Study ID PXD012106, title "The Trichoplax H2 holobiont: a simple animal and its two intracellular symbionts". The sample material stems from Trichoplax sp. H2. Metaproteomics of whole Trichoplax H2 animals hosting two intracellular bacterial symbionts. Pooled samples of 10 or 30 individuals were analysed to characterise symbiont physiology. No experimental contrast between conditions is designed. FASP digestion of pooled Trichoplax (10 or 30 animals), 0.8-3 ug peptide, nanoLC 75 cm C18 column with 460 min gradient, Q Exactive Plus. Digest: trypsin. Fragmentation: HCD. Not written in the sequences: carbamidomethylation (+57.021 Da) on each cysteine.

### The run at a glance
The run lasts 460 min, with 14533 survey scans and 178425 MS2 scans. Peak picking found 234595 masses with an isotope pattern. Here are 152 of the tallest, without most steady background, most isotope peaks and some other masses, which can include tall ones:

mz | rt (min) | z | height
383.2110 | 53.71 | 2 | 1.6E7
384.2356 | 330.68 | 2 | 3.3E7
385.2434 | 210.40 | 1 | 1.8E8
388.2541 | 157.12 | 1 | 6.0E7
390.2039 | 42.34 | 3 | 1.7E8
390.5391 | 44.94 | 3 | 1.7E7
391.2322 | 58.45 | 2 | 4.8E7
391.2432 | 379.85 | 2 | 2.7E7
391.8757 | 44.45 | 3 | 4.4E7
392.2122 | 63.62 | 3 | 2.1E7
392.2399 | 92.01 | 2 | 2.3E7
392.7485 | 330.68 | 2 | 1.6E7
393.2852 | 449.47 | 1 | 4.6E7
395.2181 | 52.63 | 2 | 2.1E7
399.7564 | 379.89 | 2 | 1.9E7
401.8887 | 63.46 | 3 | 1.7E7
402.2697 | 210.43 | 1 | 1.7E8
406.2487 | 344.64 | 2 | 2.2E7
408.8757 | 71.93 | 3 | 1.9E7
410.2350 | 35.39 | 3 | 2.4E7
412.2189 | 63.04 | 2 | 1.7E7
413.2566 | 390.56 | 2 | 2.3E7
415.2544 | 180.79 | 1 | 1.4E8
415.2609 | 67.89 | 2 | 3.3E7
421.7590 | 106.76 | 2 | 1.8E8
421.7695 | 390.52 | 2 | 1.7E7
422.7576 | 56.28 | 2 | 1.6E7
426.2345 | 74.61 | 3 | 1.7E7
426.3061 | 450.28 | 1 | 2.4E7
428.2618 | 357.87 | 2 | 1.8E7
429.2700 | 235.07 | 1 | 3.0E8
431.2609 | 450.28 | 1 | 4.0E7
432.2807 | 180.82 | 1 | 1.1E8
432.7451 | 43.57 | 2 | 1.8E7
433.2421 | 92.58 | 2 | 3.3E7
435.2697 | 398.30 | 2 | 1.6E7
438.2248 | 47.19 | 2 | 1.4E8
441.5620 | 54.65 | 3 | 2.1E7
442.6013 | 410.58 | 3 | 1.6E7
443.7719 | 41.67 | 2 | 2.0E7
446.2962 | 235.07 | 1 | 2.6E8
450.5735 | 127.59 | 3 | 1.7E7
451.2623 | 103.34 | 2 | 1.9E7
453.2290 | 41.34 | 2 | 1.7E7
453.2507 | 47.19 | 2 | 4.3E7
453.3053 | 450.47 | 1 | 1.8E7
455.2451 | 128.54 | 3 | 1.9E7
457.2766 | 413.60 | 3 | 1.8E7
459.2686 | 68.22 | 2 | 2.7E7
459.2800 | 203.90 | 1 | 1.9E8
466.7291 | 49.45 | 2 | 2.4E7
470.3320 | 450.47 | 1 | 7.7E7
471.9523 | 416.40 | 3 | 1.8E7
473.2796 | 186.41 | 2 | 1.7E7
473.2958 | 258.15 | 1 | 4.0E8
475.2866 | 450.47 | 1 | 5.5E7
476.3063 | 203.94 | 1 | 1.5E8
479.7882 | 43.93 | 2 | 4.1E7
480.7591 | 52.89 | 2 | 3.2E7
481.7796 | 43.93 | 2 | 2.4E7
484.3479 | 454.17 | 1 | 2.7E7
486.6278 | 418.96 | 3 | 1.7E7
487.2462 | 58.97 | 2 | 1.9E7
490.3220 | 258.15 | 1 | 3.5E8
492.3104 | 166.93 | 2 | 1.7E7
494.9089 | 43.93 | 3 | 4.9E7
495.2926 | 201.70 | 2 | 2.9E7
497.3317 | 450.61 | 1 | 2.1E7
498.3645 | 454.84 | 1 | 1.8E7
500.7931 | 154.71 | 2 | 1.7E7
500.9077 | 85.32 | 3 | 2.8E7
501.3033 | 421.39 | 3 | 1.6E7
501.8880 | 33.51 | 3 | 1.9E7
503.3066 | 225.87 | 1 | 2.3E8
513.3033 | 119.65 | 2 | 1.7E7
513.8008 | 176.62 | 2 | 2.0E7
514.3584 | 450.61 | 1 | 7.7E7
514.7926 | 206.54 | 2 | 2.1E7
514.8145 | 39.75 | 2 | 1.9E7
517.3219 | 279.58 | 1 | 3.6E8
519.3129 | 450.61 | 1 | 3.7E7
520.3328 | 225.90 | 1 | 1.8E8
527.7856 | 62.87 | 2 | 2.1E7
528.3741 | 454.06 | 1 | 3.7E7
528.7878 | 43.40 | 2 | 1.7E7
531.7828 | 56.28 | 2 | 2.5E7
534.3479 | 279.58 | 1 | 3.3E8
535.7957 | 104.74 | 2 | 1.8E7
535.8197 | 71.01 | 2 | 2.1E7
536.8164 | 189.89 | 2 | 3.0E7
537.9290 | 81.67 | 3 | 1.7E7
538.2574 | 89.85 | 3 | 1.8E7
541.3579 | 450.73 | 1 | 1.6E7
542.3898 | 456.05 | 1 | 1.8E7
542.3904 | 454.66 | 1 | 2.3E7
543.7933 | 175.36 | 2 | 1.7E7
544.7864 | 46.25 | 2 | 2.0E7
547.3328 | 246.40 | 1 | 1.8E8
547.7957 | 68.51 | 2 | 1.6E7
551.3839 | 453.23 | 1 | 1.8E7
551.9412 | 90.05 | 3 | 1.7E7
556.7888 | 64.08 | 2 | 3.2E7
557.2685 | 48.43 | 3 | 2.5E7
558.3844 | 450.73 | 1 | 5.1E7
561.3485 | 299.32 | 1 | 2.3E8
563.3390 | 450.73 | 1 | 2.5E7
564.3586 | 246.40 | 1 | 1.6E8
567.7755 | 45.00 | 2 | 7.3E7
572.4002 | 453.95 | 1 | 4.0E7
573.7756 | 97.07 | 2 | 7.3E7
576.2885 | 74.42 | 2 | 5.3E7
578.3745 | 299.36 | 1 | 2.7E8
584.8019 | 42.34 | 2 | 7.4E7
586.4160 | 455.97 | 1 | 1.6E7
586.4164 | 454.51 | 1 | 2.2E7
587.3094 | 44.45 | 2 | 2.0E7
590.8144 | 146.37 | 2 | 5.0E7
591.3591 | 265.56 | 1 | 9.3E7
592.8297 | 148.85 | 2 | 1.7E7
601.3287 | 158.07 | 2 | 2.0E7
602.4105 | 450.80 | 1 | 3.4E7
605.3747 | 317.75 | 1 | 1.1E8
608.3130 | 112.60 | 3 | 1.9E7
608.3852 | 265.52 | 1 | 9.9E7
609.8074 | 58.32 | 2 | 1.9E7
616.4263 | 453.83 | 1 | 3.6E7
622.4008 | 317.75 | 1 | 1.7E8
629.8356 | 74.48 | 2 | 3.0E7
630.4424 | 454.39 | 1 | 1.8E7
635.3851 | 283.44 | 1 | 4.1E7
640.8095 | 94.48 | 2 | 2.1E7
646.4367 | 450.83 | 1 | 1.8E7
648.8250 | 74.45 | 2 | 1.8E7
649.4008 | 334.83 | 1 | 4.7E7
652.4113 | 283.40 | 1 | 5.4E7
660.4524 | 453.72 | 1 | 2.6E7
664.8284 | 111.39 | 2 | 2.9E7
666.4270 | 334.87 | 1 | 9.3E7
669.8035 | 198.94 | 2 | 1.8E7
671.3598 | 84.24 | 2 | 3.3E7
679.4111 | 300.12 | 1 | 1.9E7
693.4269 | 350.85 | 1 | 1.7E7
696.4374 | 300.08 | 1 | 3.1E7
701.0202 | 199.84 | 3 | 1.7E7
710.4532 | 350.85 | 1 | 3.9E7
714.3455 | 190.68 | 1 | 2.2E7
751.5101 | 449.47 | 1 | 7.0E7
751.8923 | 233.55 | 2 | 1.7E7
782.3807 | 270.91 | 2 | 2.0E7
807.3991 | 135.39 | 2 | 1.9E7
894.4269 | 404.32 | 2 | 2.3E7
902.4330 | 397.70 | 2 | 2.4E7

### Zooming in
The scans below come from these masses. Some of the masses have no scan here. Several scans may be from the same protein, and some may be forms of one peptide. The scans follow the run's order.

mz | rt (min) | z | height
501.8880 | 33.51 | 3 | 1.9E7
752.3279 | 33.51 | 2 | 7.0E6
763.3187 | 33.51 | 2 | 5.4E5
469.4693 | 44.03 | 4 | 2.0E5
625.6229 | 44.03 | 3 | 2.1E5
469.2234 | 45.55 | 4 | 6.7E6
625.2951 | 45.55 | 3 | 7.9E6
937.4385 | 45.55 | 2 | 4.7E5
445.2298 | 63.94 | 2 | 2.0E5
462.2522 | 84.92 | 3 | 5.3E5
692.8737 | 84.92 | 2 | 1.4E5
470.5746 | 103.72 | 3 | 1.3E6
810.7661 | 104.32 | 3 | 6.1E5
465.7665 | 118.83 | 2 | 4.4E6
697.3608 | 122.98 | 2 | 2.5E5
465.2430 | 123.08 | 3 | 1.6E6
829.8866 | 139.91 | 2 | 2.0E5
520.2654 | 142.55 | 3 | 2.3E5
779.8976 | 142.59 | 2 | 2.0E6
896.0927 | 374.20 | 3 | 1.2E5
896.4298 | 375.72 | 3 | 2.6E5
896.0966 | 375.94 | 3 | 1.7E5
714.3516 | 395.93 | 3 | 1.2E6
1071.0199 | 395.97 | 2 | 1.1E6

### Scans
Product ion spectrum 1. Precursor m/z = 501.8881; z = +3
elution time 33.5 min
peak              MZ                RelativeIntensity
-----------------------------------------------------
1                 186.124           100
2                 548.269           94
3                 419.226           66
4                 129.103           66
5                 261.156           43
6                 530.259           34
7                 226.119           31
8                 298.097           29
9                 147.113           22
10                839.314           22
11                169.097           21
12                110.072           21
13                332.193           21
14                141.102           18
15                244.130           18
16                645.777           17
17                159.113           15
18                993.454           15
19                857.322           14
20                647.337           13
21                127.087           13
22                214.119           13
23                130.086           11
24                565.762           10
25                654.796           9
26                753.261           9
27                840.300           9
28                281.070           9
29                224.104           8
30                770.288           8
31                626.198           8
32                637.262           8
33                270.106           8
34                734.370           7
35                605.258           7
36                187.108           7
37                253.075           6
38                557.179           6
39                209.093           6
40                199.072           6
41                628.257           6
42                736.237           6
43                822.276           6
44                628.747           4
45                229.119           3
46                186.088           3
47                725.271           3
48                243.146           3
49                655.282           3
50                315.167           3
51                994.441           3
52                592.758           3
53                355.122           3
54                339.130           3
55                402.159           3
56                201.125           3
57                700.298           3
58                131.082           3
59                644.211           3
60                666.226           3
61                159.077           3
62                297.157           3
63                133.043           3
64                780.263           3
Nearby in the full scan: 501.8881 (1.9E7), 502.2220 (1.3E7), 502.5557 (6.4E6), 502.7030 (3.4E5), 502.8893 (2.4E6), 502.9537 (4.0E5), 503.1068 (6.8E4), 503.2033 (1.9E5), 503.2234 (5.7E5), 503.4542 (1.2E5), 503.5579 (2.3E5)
Annotated peaks: y(1) +K (147.11); y(2) +N (261.16); y(2)^2 (131.08); y(3) +A (332.19); y(4) +S (419.23); y(5) +E (548.27); y(6) +V (647.34); y(7) +S (734.37); y(10) +GSD (993.45); y(11)^2 +H (565.76); y(12)^2 +C (645.78); b(2) +NV (214.12); b(7) (770.29); b(8) +S (857.32); y(1)-H2O (129.10); y(1)-NH3 (130.09); y(2)-H2O (243.15); y(2)-NH3 (244.13); y(3)-NH3 (315.17); y(5)-H2O (530.26); b(7)-NH3 (753.26); b(8)-H2O (839.31); b(8)-NH3 (840.30); a(2) (186.12); internal SA (159.08); internal SV-CO (159.11); internal SV-H2O (169.10); internal AN (186.09); internal SV (187.11); internal VE-CO (201.13); internal VE (229.12); internal CH (298.10); internal CHG (355.12); internal ESAN (402.16); immonium H (110.07); immonium C(cam) (133.04)
Peptide call: NVCHGSDSVESANK (very strong)

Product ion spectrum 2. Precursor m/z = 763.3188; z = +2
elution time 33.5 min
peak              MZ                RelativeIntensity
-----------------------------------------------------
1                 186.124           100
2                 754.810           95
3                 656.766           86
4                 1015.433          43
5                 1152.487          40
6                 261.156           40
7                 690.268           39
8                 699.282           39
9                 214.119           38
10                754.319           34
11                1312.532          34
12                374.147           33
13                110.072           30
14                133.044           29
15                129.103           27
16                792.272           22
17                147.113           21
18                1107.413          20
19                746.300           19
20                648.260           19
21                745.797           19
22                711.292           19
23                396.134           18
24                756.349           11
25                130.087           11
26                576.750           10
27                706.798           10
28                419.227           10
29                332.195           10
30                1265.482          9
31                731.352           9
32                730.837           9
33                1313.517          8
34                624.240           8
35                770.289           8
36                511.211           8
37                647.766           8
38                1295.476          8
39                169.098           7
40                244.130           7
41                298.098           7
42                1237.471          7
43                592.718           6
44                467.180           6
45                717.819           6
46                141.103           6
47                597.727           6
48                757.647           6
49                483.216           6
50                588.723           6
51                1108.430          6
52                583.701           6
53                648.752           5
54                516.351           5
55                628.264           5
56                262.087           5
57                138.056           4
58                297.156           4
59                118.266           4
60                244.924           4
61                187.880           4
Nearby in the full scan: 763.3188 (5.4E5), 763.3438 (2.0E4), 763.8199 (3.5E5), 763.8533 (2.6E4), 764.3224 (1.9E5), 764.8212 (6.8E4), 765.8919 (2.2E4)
Relative to scan 1, the neutral mass is about 21.98 Da heavier. The peaks in common include that scan's b(2), b(7), y(1), y(2), y(3) and y(4). Shifted by that mass, divided by the ion's charge: that scan's y(7) to 756.35, y(10) to 1015.43, y(11)^2 to 576.75, y(12)^2 to 656.77.
Annotated peaks: y(1) +K (147.11); y(2) +N (261.16); y(3) +A (332.20); y(4) +S (419.23); y(7) +SVE(+21.98) (756.35); y(10) +GSD (1015.43); y(11) +H (1152.49); y(11)^2 (576.75); y(12) +C (1312.53); y(12)^2 (656.77); b(2) +NV (214.12); b(3) +C (374.15); b(4) +H (511.21); b(7) +GSD (770.29); b(10) +SVE(+21.98) (1107.41); b(11)^2 +S (597.73); b(12) +A (1265.48); b(13)^2 +N (690.27); y(1)-H2O (129.10); y(1)-NH3 (130.09); y(2)-NH3 (244.13); y(12)-H2O^2 (647.77); y(12)-NH3^2 (648.26); b(11)-H2O^2 (588.72); b(12)-H2O^2 (624.24); a(2) (186.12); a(4) (483.22); prec-H2O^2 (754.32); prec-NH3^2 (754.81); internal CH (298.10); immonium H (110.07); immonium C(cam) (133.04)
Peptide call: NVCHGSDSVESANK, carrying a sodium ion in place of a proton (+21.982 Da) at an undetermined site (strong)

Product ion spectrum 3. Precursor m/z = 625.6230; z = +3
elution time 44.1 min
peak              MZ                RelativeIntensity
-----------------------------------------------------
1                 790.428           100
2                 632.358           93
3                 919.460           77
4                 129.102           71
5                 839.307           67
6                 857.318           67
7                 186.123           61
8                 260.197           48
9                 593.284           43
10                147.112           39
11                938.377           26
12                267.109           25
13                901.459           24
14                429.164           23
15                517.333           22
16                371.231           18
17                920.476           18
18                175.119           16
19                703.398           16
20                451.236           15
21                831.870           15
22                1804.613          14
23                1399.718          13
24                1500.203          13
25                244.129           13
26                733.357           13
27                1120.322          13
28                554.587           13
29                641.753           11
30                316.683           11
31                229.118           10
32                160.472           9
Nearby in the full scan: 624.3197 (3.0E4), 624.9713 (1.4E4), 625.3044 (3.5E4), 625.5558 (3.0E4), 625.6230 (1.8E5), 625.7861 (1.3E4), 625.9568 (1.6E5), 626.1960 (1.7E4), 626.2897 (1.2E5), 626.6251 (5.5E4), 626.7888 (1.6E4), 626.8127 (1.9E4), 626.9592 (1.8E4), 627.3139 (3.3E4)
Against scan 1, the neutral mass is about 371.20 Da heavier. Shared peaks include that scan's b(8) and y(1). Shifted by that mass, divided by the ion's charge: that scan's y(2) to 632.36 (y(5) here), y(2)^2 to 316.68 (y(5)^2 here), y(3) to 703.40 (y(6) here), y(4) to 790.43 (y(7) here).
Annotated peaks: y(1) +K (147.11); y(2) +I (260.20); y(4) +KE (517.33); y(5) +N(+0.98) (632.36); y(5)^2 (316.68); y(6) +A (703.40); y(7) +S (790.43); y(15)^3 (554.59); b(8) (857.32); b(8)^2 (429.16); y(1)-H2O (129.10); y(3)-H2O (371.23); y(8)-H2O (901.46); y(8)-H2O^2 (451.24); b(8)-H2O (839.31); b(9)-H2O (938.38); a(2) (186.12); internal VE (229.12); internal N(+0.98)K (244.13)
Peptide call: NVCHGSDSVESAN(+0.98)KEIK (strong)

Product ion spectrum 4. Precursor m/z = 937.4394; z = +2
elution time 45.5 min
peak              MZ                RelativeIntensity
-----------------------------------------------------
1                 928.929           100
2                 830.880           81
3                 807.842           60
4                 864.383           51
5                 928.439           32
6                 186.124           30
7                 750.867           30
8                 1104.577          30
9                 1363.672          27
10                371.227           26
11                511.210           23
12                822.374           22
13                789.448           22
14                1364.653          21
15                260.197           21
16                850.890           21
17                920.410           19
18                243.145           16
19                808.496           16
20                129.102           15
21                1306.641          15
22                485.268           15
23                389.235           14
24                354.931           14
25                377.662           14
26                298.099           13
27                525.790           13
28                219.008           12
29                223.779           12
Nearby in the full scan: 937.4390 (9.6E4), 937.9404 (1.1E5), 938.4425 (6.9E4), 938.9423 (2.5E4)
Compared with scan 1, this peptide measures about 370.22 Da heavier. Moved by the same mass, divided by the ion's charge: that scan's y(4) to 789.45 (y(7) here), y(7) to 1104.58 (y(10) here), y(10) to 1363.67 (y(13) here), y(11)^2 to 750.87 (y(14)^2 here), y(12)^2 to 830.88 (y(15)^2 here).
Annotated peaks: y(2) +IK (260.20); y(3) +E (389.24); y(7) (789.45); y(10) +SVE (1104.58); y(12) +SD (1306.64); y(13) +G (1363.67); y(14)^2 +H (750.87); y(15)^2 +C (830.88); b(4) (511.21); b(15)^2 (807.84); b(16)^2 +I (864.38); y(1)-H2O (129.10); y(3)-H2O (371.23); y(15)-NH3^2 (822.37); a(2) (186.12); prec-H2O^2 (928.44); prec-NH3^2 (928.93); internal NK (243.15); internal CH (298.10); internal NKEI (485.27)
Peptide call: NVCHGSDSVESANKEIK (very strong)

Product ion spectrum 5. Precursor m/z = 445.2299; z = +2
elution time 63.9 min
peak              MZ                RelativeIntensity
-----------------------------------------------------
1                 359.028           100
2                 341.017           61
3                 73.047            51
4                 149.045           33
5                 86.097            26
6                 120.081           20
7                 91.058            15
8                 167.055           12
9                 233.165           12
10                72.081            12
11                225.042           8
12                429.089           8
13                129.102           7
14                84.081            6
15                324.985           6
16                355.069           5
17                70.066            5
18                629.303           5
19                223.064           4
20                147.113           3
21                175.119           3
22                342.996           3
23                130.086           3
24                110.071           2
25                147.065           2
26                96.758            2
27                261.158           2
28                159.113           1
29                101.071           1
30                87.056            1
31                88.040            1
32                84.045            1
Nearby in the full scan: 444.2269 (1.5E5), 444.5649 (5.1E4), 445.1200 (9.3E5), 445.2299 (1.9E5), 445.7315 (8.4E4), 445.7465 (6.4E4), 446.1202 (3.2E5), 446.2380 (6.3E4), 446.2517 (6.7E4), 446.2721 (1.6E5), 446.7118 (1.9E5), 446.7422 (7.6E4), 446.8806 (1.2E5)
Annotated peaks: y(1) +R (175.12); y(5) (629.30); b(2) +FL (261.16); a(2) (233.17); immonium P (70.07); immonium E-H2O (84.05); immonium L/I (86.10); immonium N (87.06); immonium F (120.08)
Peptide call: FLNENPR (moderate)

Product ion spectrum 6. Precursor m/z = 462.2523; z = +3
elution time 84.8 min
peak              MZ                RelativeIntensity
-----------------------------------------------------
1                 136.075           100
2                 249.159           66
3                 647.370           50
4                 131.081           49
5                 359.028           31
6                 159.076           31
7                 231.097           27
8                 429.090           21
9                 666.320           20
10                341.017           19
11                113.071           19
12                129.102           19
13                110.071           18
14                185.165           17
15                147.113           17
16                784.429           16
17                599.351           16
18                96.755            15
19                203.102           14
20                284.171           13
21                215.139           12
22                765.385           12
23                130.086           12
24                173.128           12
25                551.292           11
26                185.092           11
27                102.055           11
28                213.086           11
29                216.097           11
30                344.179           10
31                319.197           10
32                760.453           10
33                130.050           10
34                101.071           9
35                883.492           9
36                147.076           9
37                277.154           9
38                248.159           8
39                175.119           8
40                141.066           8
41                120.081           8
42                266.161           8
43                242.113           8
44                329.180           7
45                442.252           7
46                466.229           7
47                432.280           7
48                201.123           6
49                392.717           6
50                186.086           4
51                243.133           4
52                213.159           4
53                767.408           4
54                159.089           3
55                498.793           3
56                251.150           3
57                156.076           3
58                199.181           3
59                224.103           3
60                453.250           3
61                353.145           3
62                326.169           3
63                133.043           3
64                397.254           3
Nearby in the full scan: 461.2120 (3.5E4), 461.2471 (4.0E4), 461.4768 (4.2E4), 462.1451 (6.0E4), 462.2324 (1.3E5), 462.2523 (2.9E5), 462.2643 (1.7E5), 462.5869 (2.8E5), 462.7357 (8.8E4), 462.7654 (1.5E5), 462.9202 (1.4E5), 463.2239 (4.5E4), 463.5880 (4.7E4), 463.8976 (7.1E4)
Annotated peaks: y(1) +K (147.11); y(2) +H (284.17); y(3) +L (397.25); y(5) +TT (599.35); y(7) +GQ (784.43); y(7)^2 (392.72); y(8) +V (883.49); y(8)^2 (442.25); y(9)^2 +L (498.79); b(2) +GT (159.08); y(1)-H2O (129.10); y(1)-NH3 (130.09); y(2)-H2O (266.16); y(7)-NH3 (767.41); b(2)-H2O (141.07); b(3)-H2O (242.11); a(2) (131.08); internal TEL-H2O (326.17); internal TEL (344.18); immonium Q (101.07); immonium E (102.06); immonium H (110.07)
Peptide call: GTTELVGQTTLHK (very strong)
Probable second peptide in the scan: YLSQLATK, 2+, precursor 462.26. Ions: y(2) (248.16); b(2) (277.15); y(3) (319.20); y(4) (432.28); y(6) (647.37); y(7) (760.45)

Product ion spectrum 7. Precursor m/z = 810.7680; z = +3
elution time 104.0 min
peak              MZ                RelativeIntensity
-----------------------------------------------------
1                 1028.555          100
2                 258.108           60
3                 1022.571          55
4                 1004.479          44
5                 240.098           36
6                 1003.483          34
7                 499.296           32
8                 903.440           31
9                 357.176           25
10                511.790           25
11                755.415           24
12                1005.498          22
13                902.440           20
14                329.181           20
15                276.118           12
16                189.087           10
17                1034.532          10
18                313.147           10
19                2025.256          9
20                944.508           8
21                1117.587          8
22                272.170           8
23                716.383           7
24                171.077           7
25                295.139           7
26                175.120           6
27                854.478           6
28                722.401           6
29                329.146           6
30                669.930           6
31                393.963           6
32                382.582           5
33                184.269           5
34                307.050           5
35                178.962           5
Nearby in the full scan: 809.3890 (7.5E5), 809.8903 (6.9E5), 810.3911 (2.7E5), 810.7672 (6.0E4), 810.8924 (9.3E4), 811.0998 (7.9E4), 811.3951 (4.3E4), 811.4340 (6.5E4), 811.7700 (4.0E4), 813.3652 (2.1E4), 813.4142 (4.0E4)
Annotated peaks: y(1) +R (175.12); y(2) +P (272.17); y(6) (755.42); y(7) +V (854.48); y(9) +PA (1022.57); y(9)^2 (511.79); y(17)^2 (944.51); y(19)^2 +PA (1028.56); b(2) +TS (189.09); b(3) +S (276.12); b(2)-H2O (171.08); b(3)-H2O (258.11); b(4)-H2O (357.18)
Peptide call: TSSVPATRPAQPSQPAVVQQQPR (strong)

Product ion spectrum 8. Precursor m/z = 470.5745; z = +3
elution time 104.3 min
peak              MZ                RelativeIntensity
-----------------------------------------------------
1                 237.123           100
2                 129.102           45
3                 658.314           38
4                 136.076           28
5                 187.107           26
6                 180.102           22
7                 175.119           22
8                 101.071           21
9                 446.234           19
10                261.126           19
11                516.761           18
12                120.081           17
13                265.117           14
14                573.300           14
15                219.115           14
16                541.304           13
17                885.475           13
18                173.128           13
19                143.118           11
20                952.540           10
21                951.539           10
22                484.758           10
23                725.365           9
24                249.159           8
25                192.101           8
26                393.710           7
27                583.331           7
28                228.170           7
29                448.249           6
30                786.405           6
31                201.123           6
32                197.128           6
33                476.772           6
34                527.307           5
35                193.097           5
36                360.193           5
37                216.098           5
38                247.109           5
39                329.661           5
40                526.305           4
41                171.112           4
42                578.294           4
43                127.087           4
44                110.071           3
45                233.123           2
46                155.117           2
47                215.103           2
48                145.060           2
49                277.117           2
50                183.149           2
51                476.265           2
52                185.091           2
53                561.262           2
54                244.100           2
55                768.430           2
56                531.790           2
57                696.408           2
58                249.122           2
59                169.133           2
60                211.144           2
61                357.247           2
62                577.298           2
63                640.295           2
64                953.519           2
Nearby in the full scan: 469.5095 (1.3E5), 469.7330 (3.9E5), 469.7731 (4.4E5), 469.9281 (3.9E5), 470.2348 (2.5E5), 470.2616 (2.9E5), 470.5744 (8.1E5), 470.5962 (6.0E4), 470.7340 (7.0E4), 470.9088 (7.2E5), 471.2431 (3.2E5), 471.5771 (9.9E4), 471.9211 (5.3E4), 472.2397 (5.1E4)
Annotated peaks: y(1) +R (175.12); y(4) +GVD (446.23); y(5) +D (561.26); y(6) +P (658.31); y(6)^2 (329.66); y(7) +K (786.41); y(7)^2 (393.71); y(8) +V (885.48); y(9)^2 +M(+15.99) (516.76); y(10)^2 +I (573.30); b(2) +TY (265.12); y(6)-H2O (640.30); y(9)-CH4SO^2 (484.76); y(10)-CH4SO^2 (541.30); b(2)-H2O (247.11); b(3)-H2O (360.19); a(2) (237.12); internal VD-CO (187.11); internal VD (215.10); internal VK (228.17); internal IM(+15.99) (261.13); immonium Y (136.08)
Peptide call: TYIM(+15.99)VKPDGVDR (very strong)

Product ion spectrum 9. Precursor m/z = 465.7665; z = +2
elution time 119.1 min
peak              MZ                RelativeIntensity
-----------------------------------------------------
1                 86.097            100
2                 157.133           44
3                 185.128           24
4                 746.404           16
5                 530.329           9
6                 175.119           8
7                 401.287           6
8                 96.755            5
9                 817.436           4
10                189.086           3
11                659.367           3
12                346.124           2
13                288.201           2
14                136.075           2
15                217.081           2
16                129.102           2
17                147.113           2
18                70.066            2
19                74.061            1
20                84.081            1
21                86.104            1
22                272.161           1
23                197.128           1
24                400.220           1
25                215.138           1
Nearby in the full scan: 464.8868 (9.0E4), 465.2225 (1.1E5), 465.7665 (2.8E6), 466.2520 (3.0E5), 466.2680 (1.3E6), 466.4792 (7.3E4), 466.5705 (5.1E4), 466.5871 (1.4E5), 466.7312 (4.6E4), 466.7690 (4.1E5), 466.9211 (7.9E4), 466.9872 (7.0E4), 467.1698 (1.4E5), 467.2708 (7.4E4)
Annotated peaks: y(1) +R (175.12); y(2) +L (288.20); y(3) +L (401.29); y(4) +E (530.33); y(5) +E (659.37); y(6) +S (746.40); y(7) +A (817.44); b(2) +LA (185.13); b(3) +S (272.16); y(7)-H2O^2 (400.22); a(2) (157.13); internal SE-CO (189.09); internal SE (217.08); internal SEE (346.12); immonium L/I (86.10)
Peptide call: LASEELLR (very strong)

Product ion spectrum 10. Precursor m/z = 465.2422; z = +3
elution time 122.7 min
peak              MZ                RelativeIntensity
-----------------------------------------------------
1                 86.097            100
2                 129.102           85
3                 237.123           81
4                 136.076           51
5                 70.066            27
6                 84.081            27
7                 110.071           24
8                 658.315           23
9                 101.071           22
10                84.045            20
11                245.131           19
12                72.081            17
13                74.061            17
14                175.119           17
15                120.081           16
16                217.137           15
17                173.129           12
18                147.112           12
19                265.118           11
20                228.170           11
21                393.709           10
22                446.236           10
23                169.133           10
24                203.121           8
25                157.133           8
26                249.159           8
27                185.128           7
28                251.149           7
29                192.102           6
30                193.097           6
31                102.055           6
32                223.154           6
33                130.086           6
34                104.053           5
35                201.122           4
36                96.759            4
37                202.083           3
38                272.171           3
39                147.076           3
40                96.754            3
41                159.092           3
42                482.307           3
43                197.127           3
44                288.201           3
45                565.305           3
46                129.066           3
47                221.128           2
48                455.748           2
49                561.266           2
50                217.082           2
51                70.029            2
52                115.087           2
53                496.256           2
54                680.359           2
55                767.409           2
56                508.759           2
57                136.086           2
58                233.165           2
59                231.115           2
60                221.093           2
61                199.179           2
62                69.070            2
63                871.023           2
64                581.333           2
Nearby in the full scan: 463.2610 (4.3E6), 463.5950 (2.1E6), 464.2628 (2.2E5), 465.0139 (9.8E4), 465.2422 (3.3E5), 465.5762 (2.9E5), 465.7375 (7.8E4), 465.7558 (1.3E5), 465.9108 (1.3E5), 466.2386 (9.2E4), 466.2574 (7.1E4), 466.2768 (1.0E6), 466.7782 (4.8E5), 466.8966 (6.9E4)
Against scan 8, this peptide measures about 16.00 Da lighter. Shared peaks include that scan's b(2), y(1), y(4), y(5), y(6) and y(7)^2. Shifted by that mass, divided by the ion's charge: scan 8's y(9)^2 to 508.76, y(10)^2 to 565.31.
Annotated peaks: y(1) +R (175.12); y(4) +GVD (446.24); y(5) +D (561.27); y(6) +P (658.32); y(7)^2 +K (393.71); y(9)^2 +MV (508.76); y(10)^2 +I (565.31); b(2) +TY (265.12); a(1) (74.06); a(2) (237.12); internal MV-CO (203.12); internal IM-CO (217.14); internal VK (228.17); internal MV (231.12); internal IM (245.13); immonium P (70.07); immonium V (72.08); immonium K-NH3 (84.08); immonium L/I (86.10); immonium M (104.05); immonium Y (136.08)
Peptide call: TYIMVKPDGVDR (very strong)

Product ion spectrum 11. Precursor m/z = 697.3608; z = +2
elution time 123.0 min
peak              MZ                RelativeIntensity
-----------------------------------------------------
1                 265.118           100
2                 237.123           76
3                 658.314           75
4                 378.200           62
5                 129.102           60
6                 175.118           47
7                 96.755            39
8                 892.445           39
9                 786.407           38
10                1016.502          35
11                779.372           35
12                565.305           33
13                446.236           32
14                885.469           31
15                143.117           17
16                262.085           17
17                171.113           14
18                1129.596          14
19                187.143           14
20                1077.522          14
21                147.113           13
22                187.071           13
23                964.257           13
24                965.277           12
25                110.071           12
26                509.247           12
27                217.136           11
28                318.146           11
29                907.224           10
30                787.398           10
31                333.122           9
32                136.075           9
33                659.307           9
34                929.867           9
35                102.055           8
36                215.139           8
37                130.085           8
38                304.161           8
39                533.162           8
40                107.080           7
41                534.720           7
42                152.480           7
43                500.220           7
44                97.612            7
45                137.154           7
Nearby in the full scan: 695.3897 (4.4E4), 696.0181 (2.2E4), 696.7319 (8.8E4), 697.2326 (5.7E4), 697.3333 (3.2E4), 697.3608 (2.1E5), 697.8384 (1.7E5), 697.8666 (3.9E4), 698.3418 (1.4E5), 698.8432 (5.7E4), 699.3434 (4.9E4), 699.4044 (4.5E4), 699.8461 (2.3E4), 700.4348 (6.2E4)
Same neutral mass as scan 10, at another charge and at about the same time. Recurring here: scan 10's b(2), y(1), y(4), y(6) and y(10)^2.
Annotated peaks: y(1) +R (175.12); y(4) +GVD (446.24); y(6) +PD (658.31); y(7) +K (786.41); y(8) +V (885.47); y(9) +M (1016.50); y(10) +I (1129.60); y(10)^2 (565.31); b(2) +TY (265.12); b(3) +I (378.20); b(4) +M (509.25); a(2) (237.12); immonium Y (136.08)
Peptide call: TYIMVKPDGVDR (very strong)

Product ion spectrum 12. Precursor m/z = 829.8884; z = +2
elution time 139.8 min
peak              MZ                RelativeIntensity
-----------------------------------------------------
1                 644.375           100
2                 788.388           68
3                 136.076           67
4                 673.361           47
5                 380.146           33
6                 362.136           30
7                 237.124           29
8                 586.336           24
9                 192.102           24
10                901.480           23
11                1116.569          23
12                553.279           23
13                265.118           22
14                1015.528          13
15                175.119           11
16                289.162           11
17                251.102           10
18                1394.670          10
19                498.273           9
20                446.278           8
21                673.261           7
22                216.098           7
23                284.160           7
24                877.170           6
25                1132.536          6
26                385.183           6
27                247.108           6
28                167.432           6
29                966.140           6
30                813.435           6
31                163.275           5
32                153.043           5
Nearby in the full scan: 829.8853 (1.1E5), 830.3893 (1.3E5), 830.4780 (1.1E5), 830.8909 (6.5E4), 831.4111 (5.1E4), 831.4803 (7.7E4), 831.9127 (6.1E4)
Annotated peaks: y(1) +R (175.12); y(2) +N (289.16); y(5) +PTV (586.34); y(6) +S (673.36); y(7) +D (788.39); y(8) +I (901.48); y(9) +N (1015.53); y(10) +T (1116.57); y(12) +DY (1394.67); b(2) +YT (265.12); b(3) +D (380.15); b(2)-H2O (247.11); b(3)-H2O (362.14); a(2) (237.12); internal TN (216.10); immonium Y (136.08)
Peptide call: YTDYTNIDSPTVNR (very strong)

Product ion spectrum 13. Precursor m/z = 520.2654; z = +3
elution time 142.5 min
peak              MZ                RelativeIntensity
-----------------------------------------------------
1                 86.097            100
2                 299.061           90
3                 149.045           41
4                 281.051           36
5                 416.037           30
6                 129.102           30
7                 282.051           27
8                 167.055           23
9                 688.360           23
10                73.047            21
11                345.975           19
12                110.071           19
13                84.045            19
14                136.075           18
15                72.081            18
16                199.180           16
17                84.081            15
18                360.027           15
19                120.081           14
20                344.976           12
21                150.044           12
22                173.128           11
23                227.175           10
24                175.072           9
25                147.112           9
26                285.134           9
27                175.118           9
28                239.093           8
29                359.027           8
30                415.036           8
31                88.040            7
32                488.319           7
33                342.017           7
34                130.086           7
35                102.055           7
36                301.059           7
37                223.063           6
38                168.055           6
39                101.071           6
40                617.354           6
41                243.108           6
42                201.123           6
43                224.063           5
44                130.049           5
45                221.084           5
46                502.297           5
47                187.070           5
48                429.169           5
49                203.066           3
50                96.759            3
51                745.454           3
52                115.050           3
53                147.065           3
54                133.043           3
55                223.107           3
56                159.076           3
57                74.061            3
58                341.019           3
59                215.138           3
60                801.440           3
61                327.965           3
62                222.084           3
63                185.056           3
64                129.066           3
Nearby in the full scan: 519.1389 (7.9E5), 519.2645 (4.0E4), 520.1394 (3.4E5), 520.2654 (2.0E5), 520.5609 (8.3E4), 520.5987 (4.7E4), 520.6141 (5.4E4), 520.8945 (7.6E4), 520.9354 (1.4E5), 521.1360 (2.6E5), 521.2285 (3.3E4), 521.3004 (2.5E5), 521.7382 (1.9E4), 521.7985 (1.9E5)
Annotated peaks: y(1) +K (147.11); y(1)^2 (74.06); y(4) +NQI (502.30); y(6) +GE (688.36); y(7) +L (801.44); b(2) +LL (227.18); y(1)-H2O (129.10); y(1)-NH3 (130.09); a(2) (199.18); internal GENQ (429.17); immonium E-H2O (84.05); immonium K-NH3 (84.08); immonium L/I (86.10); immonium Q (101.07); immonium E (102.06); immonium C(cam) (133.04)
Peptide call: LLECNQLGENQIK (strong)

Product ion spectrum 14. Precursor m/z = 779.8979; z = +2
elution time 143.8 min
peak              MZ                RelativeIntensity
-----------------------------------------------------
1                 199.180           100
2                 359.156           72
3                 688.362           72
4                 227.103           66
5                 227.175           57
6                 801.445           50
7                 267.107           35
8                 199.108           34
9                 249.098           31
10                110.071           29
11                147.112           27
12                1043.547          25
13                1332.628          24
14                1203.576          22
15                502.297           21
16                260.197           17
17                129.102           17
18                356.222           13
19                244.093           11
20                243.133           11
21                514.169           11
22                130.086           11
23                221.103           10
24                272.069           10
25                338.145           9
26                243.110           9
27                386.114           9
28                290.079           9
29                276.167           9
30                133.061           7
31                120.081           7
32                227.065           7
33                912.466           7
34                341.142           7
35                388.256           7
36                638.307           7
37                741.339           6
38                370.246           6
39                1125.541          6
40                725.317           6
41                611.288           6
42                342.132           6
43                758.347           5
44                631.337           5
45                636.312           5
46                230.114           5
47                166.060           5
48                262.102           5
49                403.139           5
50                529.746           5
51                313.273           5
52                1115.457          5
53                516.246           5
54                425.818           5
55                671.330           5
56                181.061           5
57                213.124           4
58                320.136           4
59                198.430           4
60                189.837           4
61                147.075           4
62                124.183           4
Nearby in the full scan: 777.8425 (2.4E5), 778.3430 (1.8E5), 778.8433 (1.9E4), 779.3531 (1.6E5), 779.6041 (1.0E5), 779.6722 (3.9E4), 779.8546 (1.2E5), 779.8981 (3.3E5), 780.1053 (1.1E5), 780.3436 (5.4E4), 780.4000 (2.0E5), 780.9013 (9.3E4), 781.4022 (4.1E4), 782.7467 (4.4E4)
Same neutral mass as scan 13, in a different charge state. The peaks in common include scan 13's b(2), y(1), y(4), y(6) and y(7).
Annotated peaks: y(1) +K (147.11); y(2) +I (260.20); y(3) +Q (388.26); y(4) +N (502.30); y(5) +E (631.34); y(6) +G (688.36); y(7) +L (801.45); y(9) +NQ (1043.55); y(10) +C (1203.58); y(11) +E (1332.63); b(2) +LL (227.18); b(3) +E (356.22); b(4) +C (516.25); b(6) +NQ (758.35); y(1)-H2O (129.10); y(1)-NH3 (130.09); y(3)-H2O (370.25); y(6)-NH3 (671.33); a(2) (199.18); internal NQ (243.11); internal LE (243.13); internal EN (244.09); internal EC-H2O (272.07); internal EC (290.08); internal CNQ (403.14)
Peptide call: LLECNQLGENQIK (very strong)

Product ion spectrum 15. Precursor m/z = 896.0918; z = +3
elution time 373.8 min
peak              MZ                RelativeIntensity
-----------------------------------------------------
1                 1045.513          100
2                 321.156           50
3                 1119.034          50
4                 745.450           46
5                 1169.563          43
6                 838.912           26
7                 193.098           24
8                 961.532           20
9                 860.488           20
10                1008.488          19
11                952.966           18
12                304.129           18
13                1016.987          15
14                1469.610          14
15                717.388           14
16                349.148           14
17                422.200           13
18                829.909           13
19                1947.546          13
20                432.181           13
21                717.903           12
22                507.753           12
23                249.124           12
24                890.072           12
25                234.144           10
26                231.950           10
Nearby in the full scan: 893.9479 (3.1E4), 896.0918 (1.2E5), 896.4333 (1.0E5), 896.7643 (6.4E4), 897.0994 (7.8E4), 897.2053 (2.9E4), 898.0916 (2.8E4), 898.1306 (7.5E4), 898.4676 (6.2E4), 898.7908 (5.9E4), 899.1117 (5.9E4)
Annotated peaks: y(7) (745.45); y(8) +N(+0.98) (860.49); y(9) +T (961.53); y(15)^2 (838.91); y(17)^2 +DI (952.97); y(18)^2 +Q (1016.99); y(19)^2 +G (1045.51); y(20)^2 +F (1119.03); y(21)^2 +T (1169.56); b(4) (349.15); y(15)-H2O^2 (829.91); y(18)-NH3^2 (1008.49); b(5)-H2O (432.18); a(4) (321.16); prec-H2O^3 (890.07); internal TF (249.12)
Peptide call: GAGYTFGQDISETFNHTN(+0.98)GLTLVSR (strong)

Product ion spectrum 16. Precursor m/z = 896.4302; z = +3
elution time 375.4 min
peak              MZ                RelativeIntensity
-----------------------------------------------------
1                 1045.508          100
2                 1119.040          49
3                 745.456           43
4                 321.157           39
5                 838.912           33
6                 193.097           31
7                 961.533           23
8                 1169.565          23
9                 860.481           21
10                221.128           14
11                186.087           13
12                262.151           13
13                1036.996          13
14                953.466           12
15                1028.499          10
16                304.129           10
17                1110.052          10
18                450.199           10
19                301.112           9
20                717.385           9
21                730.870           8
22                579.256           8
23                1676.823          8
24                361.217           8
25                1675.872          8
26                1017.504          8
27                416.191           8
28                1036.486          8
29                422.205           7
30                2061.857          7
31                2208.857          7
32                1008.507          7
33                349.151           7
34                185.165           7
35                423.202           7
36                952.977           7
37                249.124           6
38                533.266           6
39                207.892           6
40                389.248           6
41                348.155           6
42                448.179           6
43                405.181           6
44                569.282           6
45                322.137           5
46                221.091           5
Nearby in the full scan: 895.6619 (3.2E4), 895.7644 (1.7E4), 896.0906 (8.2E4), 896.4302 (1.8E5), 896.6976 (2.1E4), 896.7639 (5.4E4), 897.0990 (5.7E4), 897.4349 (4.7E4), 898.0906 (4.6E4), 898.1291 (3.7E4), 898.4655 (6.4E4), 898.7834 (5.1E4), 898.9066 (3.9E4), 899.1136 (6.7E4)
Annotated peaks: y(2) +SR (262.15); y(3) +V (361.22); y(7) (745.46); y(8) +N(+0.98) (860.48); y(9) +T (961.53); y(13)^2 (730.87); y(15) +SE (1676.82); y(15)^2 (838.91); y(17)^2 +DI (952.98); y(19)^2 +GQ (1045.51); y(20)^2 +F (1119.04); y(21)^2 +T (1169.57); b(3) +GAG (186.09); b(4) +Y (349.15); b(5) +T (450.20); y(19)-NH3^2 (1037.00); y(20)-H2O^2 (1110.05); b(6)-H2O (579.26); a(4) (321.16); a(5) (422.21); internal GY-CO (193.10); internal GY (221.09); internal TF-CO (221.13); internal TF (249.12); internal GQD (301.11); internal GYT-H2O (304.13); internal GYT (322.14); internal FGQD (448.18)
Peptide call: GAGYTFGQDISETFNHTN(+0.98)GLTLVSR with an M+1 precursor (strong)

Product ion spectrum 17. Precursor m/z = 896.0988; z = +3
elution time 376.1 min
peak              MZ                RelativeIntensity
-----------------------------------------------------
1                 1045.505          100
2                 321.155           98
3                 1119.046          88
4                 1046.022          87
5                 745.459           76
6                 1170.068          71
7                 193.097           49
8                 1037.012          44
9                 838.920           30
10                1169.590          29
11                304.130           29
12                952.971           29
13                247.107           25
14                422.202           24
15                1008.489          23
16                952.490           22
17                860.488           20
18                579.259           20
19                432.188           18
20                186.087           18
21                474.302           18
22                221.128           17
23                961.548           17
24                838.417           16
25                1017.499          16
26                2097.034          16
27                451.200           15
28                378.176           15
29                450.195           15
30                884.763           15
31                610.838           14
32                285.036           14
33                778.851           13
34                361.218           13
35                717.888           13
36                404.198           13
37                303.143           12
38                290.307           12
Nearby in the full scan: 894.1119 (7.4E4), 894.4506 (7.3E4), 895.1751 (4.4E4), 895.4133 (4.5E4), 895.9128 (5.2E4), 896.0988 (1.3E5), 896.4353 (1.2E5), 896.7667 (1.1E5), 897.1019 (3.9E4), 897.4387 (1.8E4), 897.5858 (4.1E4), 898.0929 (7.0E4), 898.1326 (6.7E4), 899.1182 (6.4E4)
The same precursor as scan 15, but 2 min later. Shared peaks include scan 15's y(7), y(8), y(9), y(15)^2, y(17)^2, y(19)^2 and y(20)^2.
Annotated peaks: y(3) +VSR (361.22); y(4) +L (474.30); y(7) +GLT (745.46); y(8) +N(+0.98) (860.49); y(9) +T (961.55); y(15)^2 (838.92); y(17)^2 +DI (952.97); y(19)^2 +GQ (1045.51); y(20)^2 +F (1119.05); y(21)^2 +T (1169.59); b(3) +GAG (186.09); b(5) +YT (450.20); y(18)-NH3^2 (1008.49); y(19)-NH3^2 (1037.01); b(5)-H2O (432.19); b(6)-H2O (579.26); a(5) (422.20)
Peptide call: GAGYTFGQDISETFNHTN(+0.98)GLTLVSR (strong)

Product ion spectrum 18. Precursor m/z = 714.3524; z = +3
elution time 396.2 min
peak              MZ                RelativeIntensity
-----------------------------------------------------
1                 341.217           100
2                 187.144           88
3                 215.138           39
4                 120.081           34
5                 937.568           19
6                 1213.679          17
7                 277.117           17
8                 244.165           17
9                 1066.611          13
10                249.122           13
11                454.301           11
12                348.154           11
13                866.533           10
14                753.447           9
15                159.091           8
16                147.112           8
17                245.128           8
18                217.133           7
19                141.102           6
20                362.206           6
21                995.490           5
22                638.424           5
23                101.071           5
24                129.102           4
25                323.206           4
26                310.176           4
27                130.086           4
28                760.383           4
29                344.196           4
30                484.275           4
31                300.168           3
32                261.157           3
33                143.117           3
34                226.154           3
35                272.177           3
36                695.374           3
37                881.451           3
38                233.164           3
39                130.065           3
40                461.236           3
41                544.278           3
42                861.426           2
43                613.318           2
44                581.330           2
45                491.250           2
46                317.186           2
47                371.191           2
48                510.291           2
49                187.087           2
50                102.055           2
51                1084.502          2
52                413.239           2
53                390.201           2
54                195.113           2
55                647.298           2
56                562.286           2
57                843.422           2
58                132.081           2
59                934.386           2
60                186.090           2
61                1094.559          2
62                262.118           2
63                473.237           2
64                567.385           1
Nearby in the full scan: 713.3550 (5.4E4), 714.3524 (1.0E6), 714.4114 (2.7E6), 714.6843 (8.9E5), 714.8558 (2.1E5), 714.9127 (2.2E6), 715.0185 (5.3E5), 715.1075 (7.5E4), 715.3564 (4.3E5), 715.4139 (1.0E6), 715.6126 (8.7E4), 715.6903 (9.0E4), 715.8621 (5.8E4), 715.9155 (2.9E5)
Annotated peaks: y(1) +K (147.11); y(2) +Y (310.18); y(4) +SL (510.29); y(5) +A (581.33); y(6) +N (695.37); y(7) +W (881.45); y(8) +N (995.49); y(9) +V (1094.56); b(2) +LW (300.17); b(7) (934.39); y(1)-H2O (129.10); y(1)-NH3 (130.09); a(2) (272.18); immonium E (102.06); immonium F (120.08); immonium W (159.09)
Peptide call: LWFNEDELVNWNASLYK (strong)
Probable second peptide in the scan: TLFEALDAILPPK, 2+, precursor 714.41. Ions: b(2) (215.14); y(2) (244.17); y(3) (341.22); b(3) (362.21); y(4) (454.30); b(4) (491.25); b(5) (562.29); y(5) (567.39); y(6) (638.42); y(7) (753.45); y(8) (866.53); y(9) (937.57); y(10) (1066.61); y(11) (1213.68)

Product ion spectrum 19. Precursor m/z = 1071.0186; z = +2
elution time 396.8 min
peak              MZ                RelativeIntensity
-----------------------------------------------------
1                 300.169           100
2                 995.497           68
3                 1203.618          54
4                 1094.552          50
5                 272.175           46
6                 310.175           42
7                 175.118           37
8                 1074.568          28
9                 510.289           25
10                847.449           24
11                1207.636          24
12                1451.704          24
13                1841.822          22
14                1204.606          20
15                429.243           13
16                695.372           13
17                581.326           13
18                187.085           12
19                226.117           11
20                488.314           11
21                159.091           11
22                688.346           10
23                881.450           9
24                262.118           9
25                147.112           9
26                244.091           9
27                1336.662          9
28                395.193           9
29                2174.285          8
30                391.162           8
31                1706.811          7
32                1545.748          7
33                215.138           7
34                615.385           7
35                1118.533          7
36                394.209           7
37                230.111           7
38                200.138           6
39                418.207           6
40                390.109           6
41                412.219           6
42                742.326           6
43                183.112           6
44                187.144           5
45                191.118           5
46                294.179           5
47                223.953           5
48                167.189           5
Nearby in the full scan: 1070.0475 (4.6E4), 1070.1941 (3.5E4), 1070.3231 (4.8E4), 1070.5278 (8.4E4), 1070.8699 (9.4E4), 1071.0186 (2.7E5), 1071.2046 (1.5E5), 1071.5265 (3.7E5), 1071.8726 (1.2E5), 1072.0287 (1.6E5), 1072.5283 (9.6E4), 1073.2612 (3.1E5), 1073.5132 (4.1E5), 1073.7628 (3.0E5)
Same neutral mass as scan 18, in a different charge state. Shared peaks include that scan's y(1), y(2), y(4), y(5), y(6), y(7), y(8) and y(9).
Annotated peaks: y(1) +K (147.11); y(2) +Y (310.18); y(4) +SL (510.29); y(5) +A (581.33); y(6) +N (695.37); y(7) +W (881.45); y(8) +N (995.50); y(9) +V (1094.55); y(10) +L (1207.64); y(11) +E (1336.66); y(12) +D (1451.70); b(2) +LW (300.17); a(2) (272.18); internal NE (244.09); internal FN (262.12); internal FNE (391.16); immonium W (159.09)
Peptide call: LWFNEDELVNWNASLYK (very strong)

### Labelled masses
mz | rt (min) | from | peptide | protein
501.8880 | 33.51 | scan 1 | NVCHGSDSVESANK | Nucleoside diphosphate kinase (B3S5J6)
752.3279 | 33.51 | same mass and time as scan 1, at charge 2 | NVCHGSDSVESANK | Nucleoside diphosphate kinase (B3S5J6)
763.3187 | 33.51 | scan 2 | NVCHGSDSVESANK and a sodium ion in place of a proton (+21.982 Da), position not fixed by the fragments | Nucleoside diphosphate kinase (B3S5J6)
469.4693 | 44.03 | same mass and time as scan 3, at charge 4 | NVCHGSDSVESAN(+0.98)KEIK | Nucleoside diphosphate kinase (B3S5J6)
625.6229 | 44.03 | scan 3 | NVCHGSDSVESAN(+0.98)KEIK | Nucleoside diphosphate kinase (B3S5J6)
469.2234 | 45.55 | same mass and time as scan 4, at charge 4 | NVCHGSDSVESANKEIK | Nucleoside diphosphate kinase (B3S5J6)
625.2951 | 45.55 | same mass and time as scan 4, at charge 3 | NVCHGSDSVESANKEIK | Nucleoside diphosphate kinase (B3S5J6)
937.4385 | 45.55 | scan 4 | NVCHGSDSVESANKEIK | Nucleoside diphosphate kinase (B3S5J6)
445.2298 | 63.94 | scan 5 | FLNENPR (uncertain) | Carboxylic ester hydrolase (B3SA22), if the peptide is right
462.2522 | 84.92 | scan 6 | GTTELVGQTTLHK | Carboxylic ester hydrolase (B3SA22)
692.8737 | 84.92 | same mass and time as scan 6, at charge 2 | GTTELVGQTTLHK | Carboxylic ester hydrolase (B3SA22)
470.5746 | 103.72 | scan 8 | TYIM(+15.99)VKPDGVDR | Nucleoside diphosphate kinase (B3S5J6)
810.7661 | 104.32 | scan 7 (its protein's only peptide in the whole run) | TSSVPATRPAQPSQPAVVQQQPR | CHCH domain-containing protein (B3RK29) (rests on one peptide)
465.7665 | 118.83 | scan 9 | LASEELLR | Nucleoside diphosphate kinase (B3S5J6)
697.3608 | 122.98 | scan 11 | TYIMVKPDGVDR | Nucleoside diphosphate kinase (B3S5J6)
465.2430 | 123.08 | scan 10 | TYIMVKPDGVDR | Nucleoside diphosphate kinase (B3S5J6)
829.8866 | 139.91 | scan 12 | YTDYTNIDSPTVNR | Carboxylic ester hydrolase (B3SA22)
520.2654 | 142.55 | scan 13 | LLECNQLGENQIK | Serine/threonine-protein phosphatase (B3S653)
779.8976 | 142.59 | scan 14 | LLECNQLGENQIK | Serine/threonine-protein phosphatase (B3S653)
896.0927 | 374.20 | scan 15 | GAGYTFGQDISETFNHTN(+0.98)GLTLVSR | Serine/threonine-protein phosphatase (B3S653)
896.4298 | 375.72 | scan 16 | GAGYTFGQDISETFNHTN(+0.98)GLTLVSR with an M+1 precursor | Serine/threonine-protein phosphatase (B3S653)
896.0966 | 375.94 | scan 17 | GAGYTFGQDISETFNHTN(+0.98)GLTLVSR | Serine/threonine-protein phosphatase (B3S653)
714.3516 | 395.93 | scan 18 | LWFNEDELVNWNASLYK | Nucleoside diphosphate kinase (B3S5J6)
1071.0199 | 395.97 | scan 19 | LWFNEDELVNWNASLYK | Nucleoside diphosphate kinase (B3S5J6)

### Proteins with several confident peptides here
- Scans 1, 2, 3, 4, 8, 9, 10, 11, 18 and 19: 5 peptides of Nucleoside diphosphate kinase (TRIADDRAFT_49508, B3S5J6, Trichoplax adhaerens). These scans cover residues 6-17, 41-48 and 114-147 of its 151 residues.
- Scans 6 and 12: 2 peptides of Carboxylic ester hydrolase (TRIADDRAFT_61106, B3SA22, Trichoplax adhaerens). These scans cover residues 36-48 and 376-389 of its 536 residues. Scan 5 may belong here too.
- Scans 13, 14, 15, 16 and 17: 2 peptides of Serine/threonine-protein phosphatase (TRIADDRAFT_63380, B3S653, Trichoplax adhaerens). These scans cover residues 18-30 and 216-240 of its 310 residues.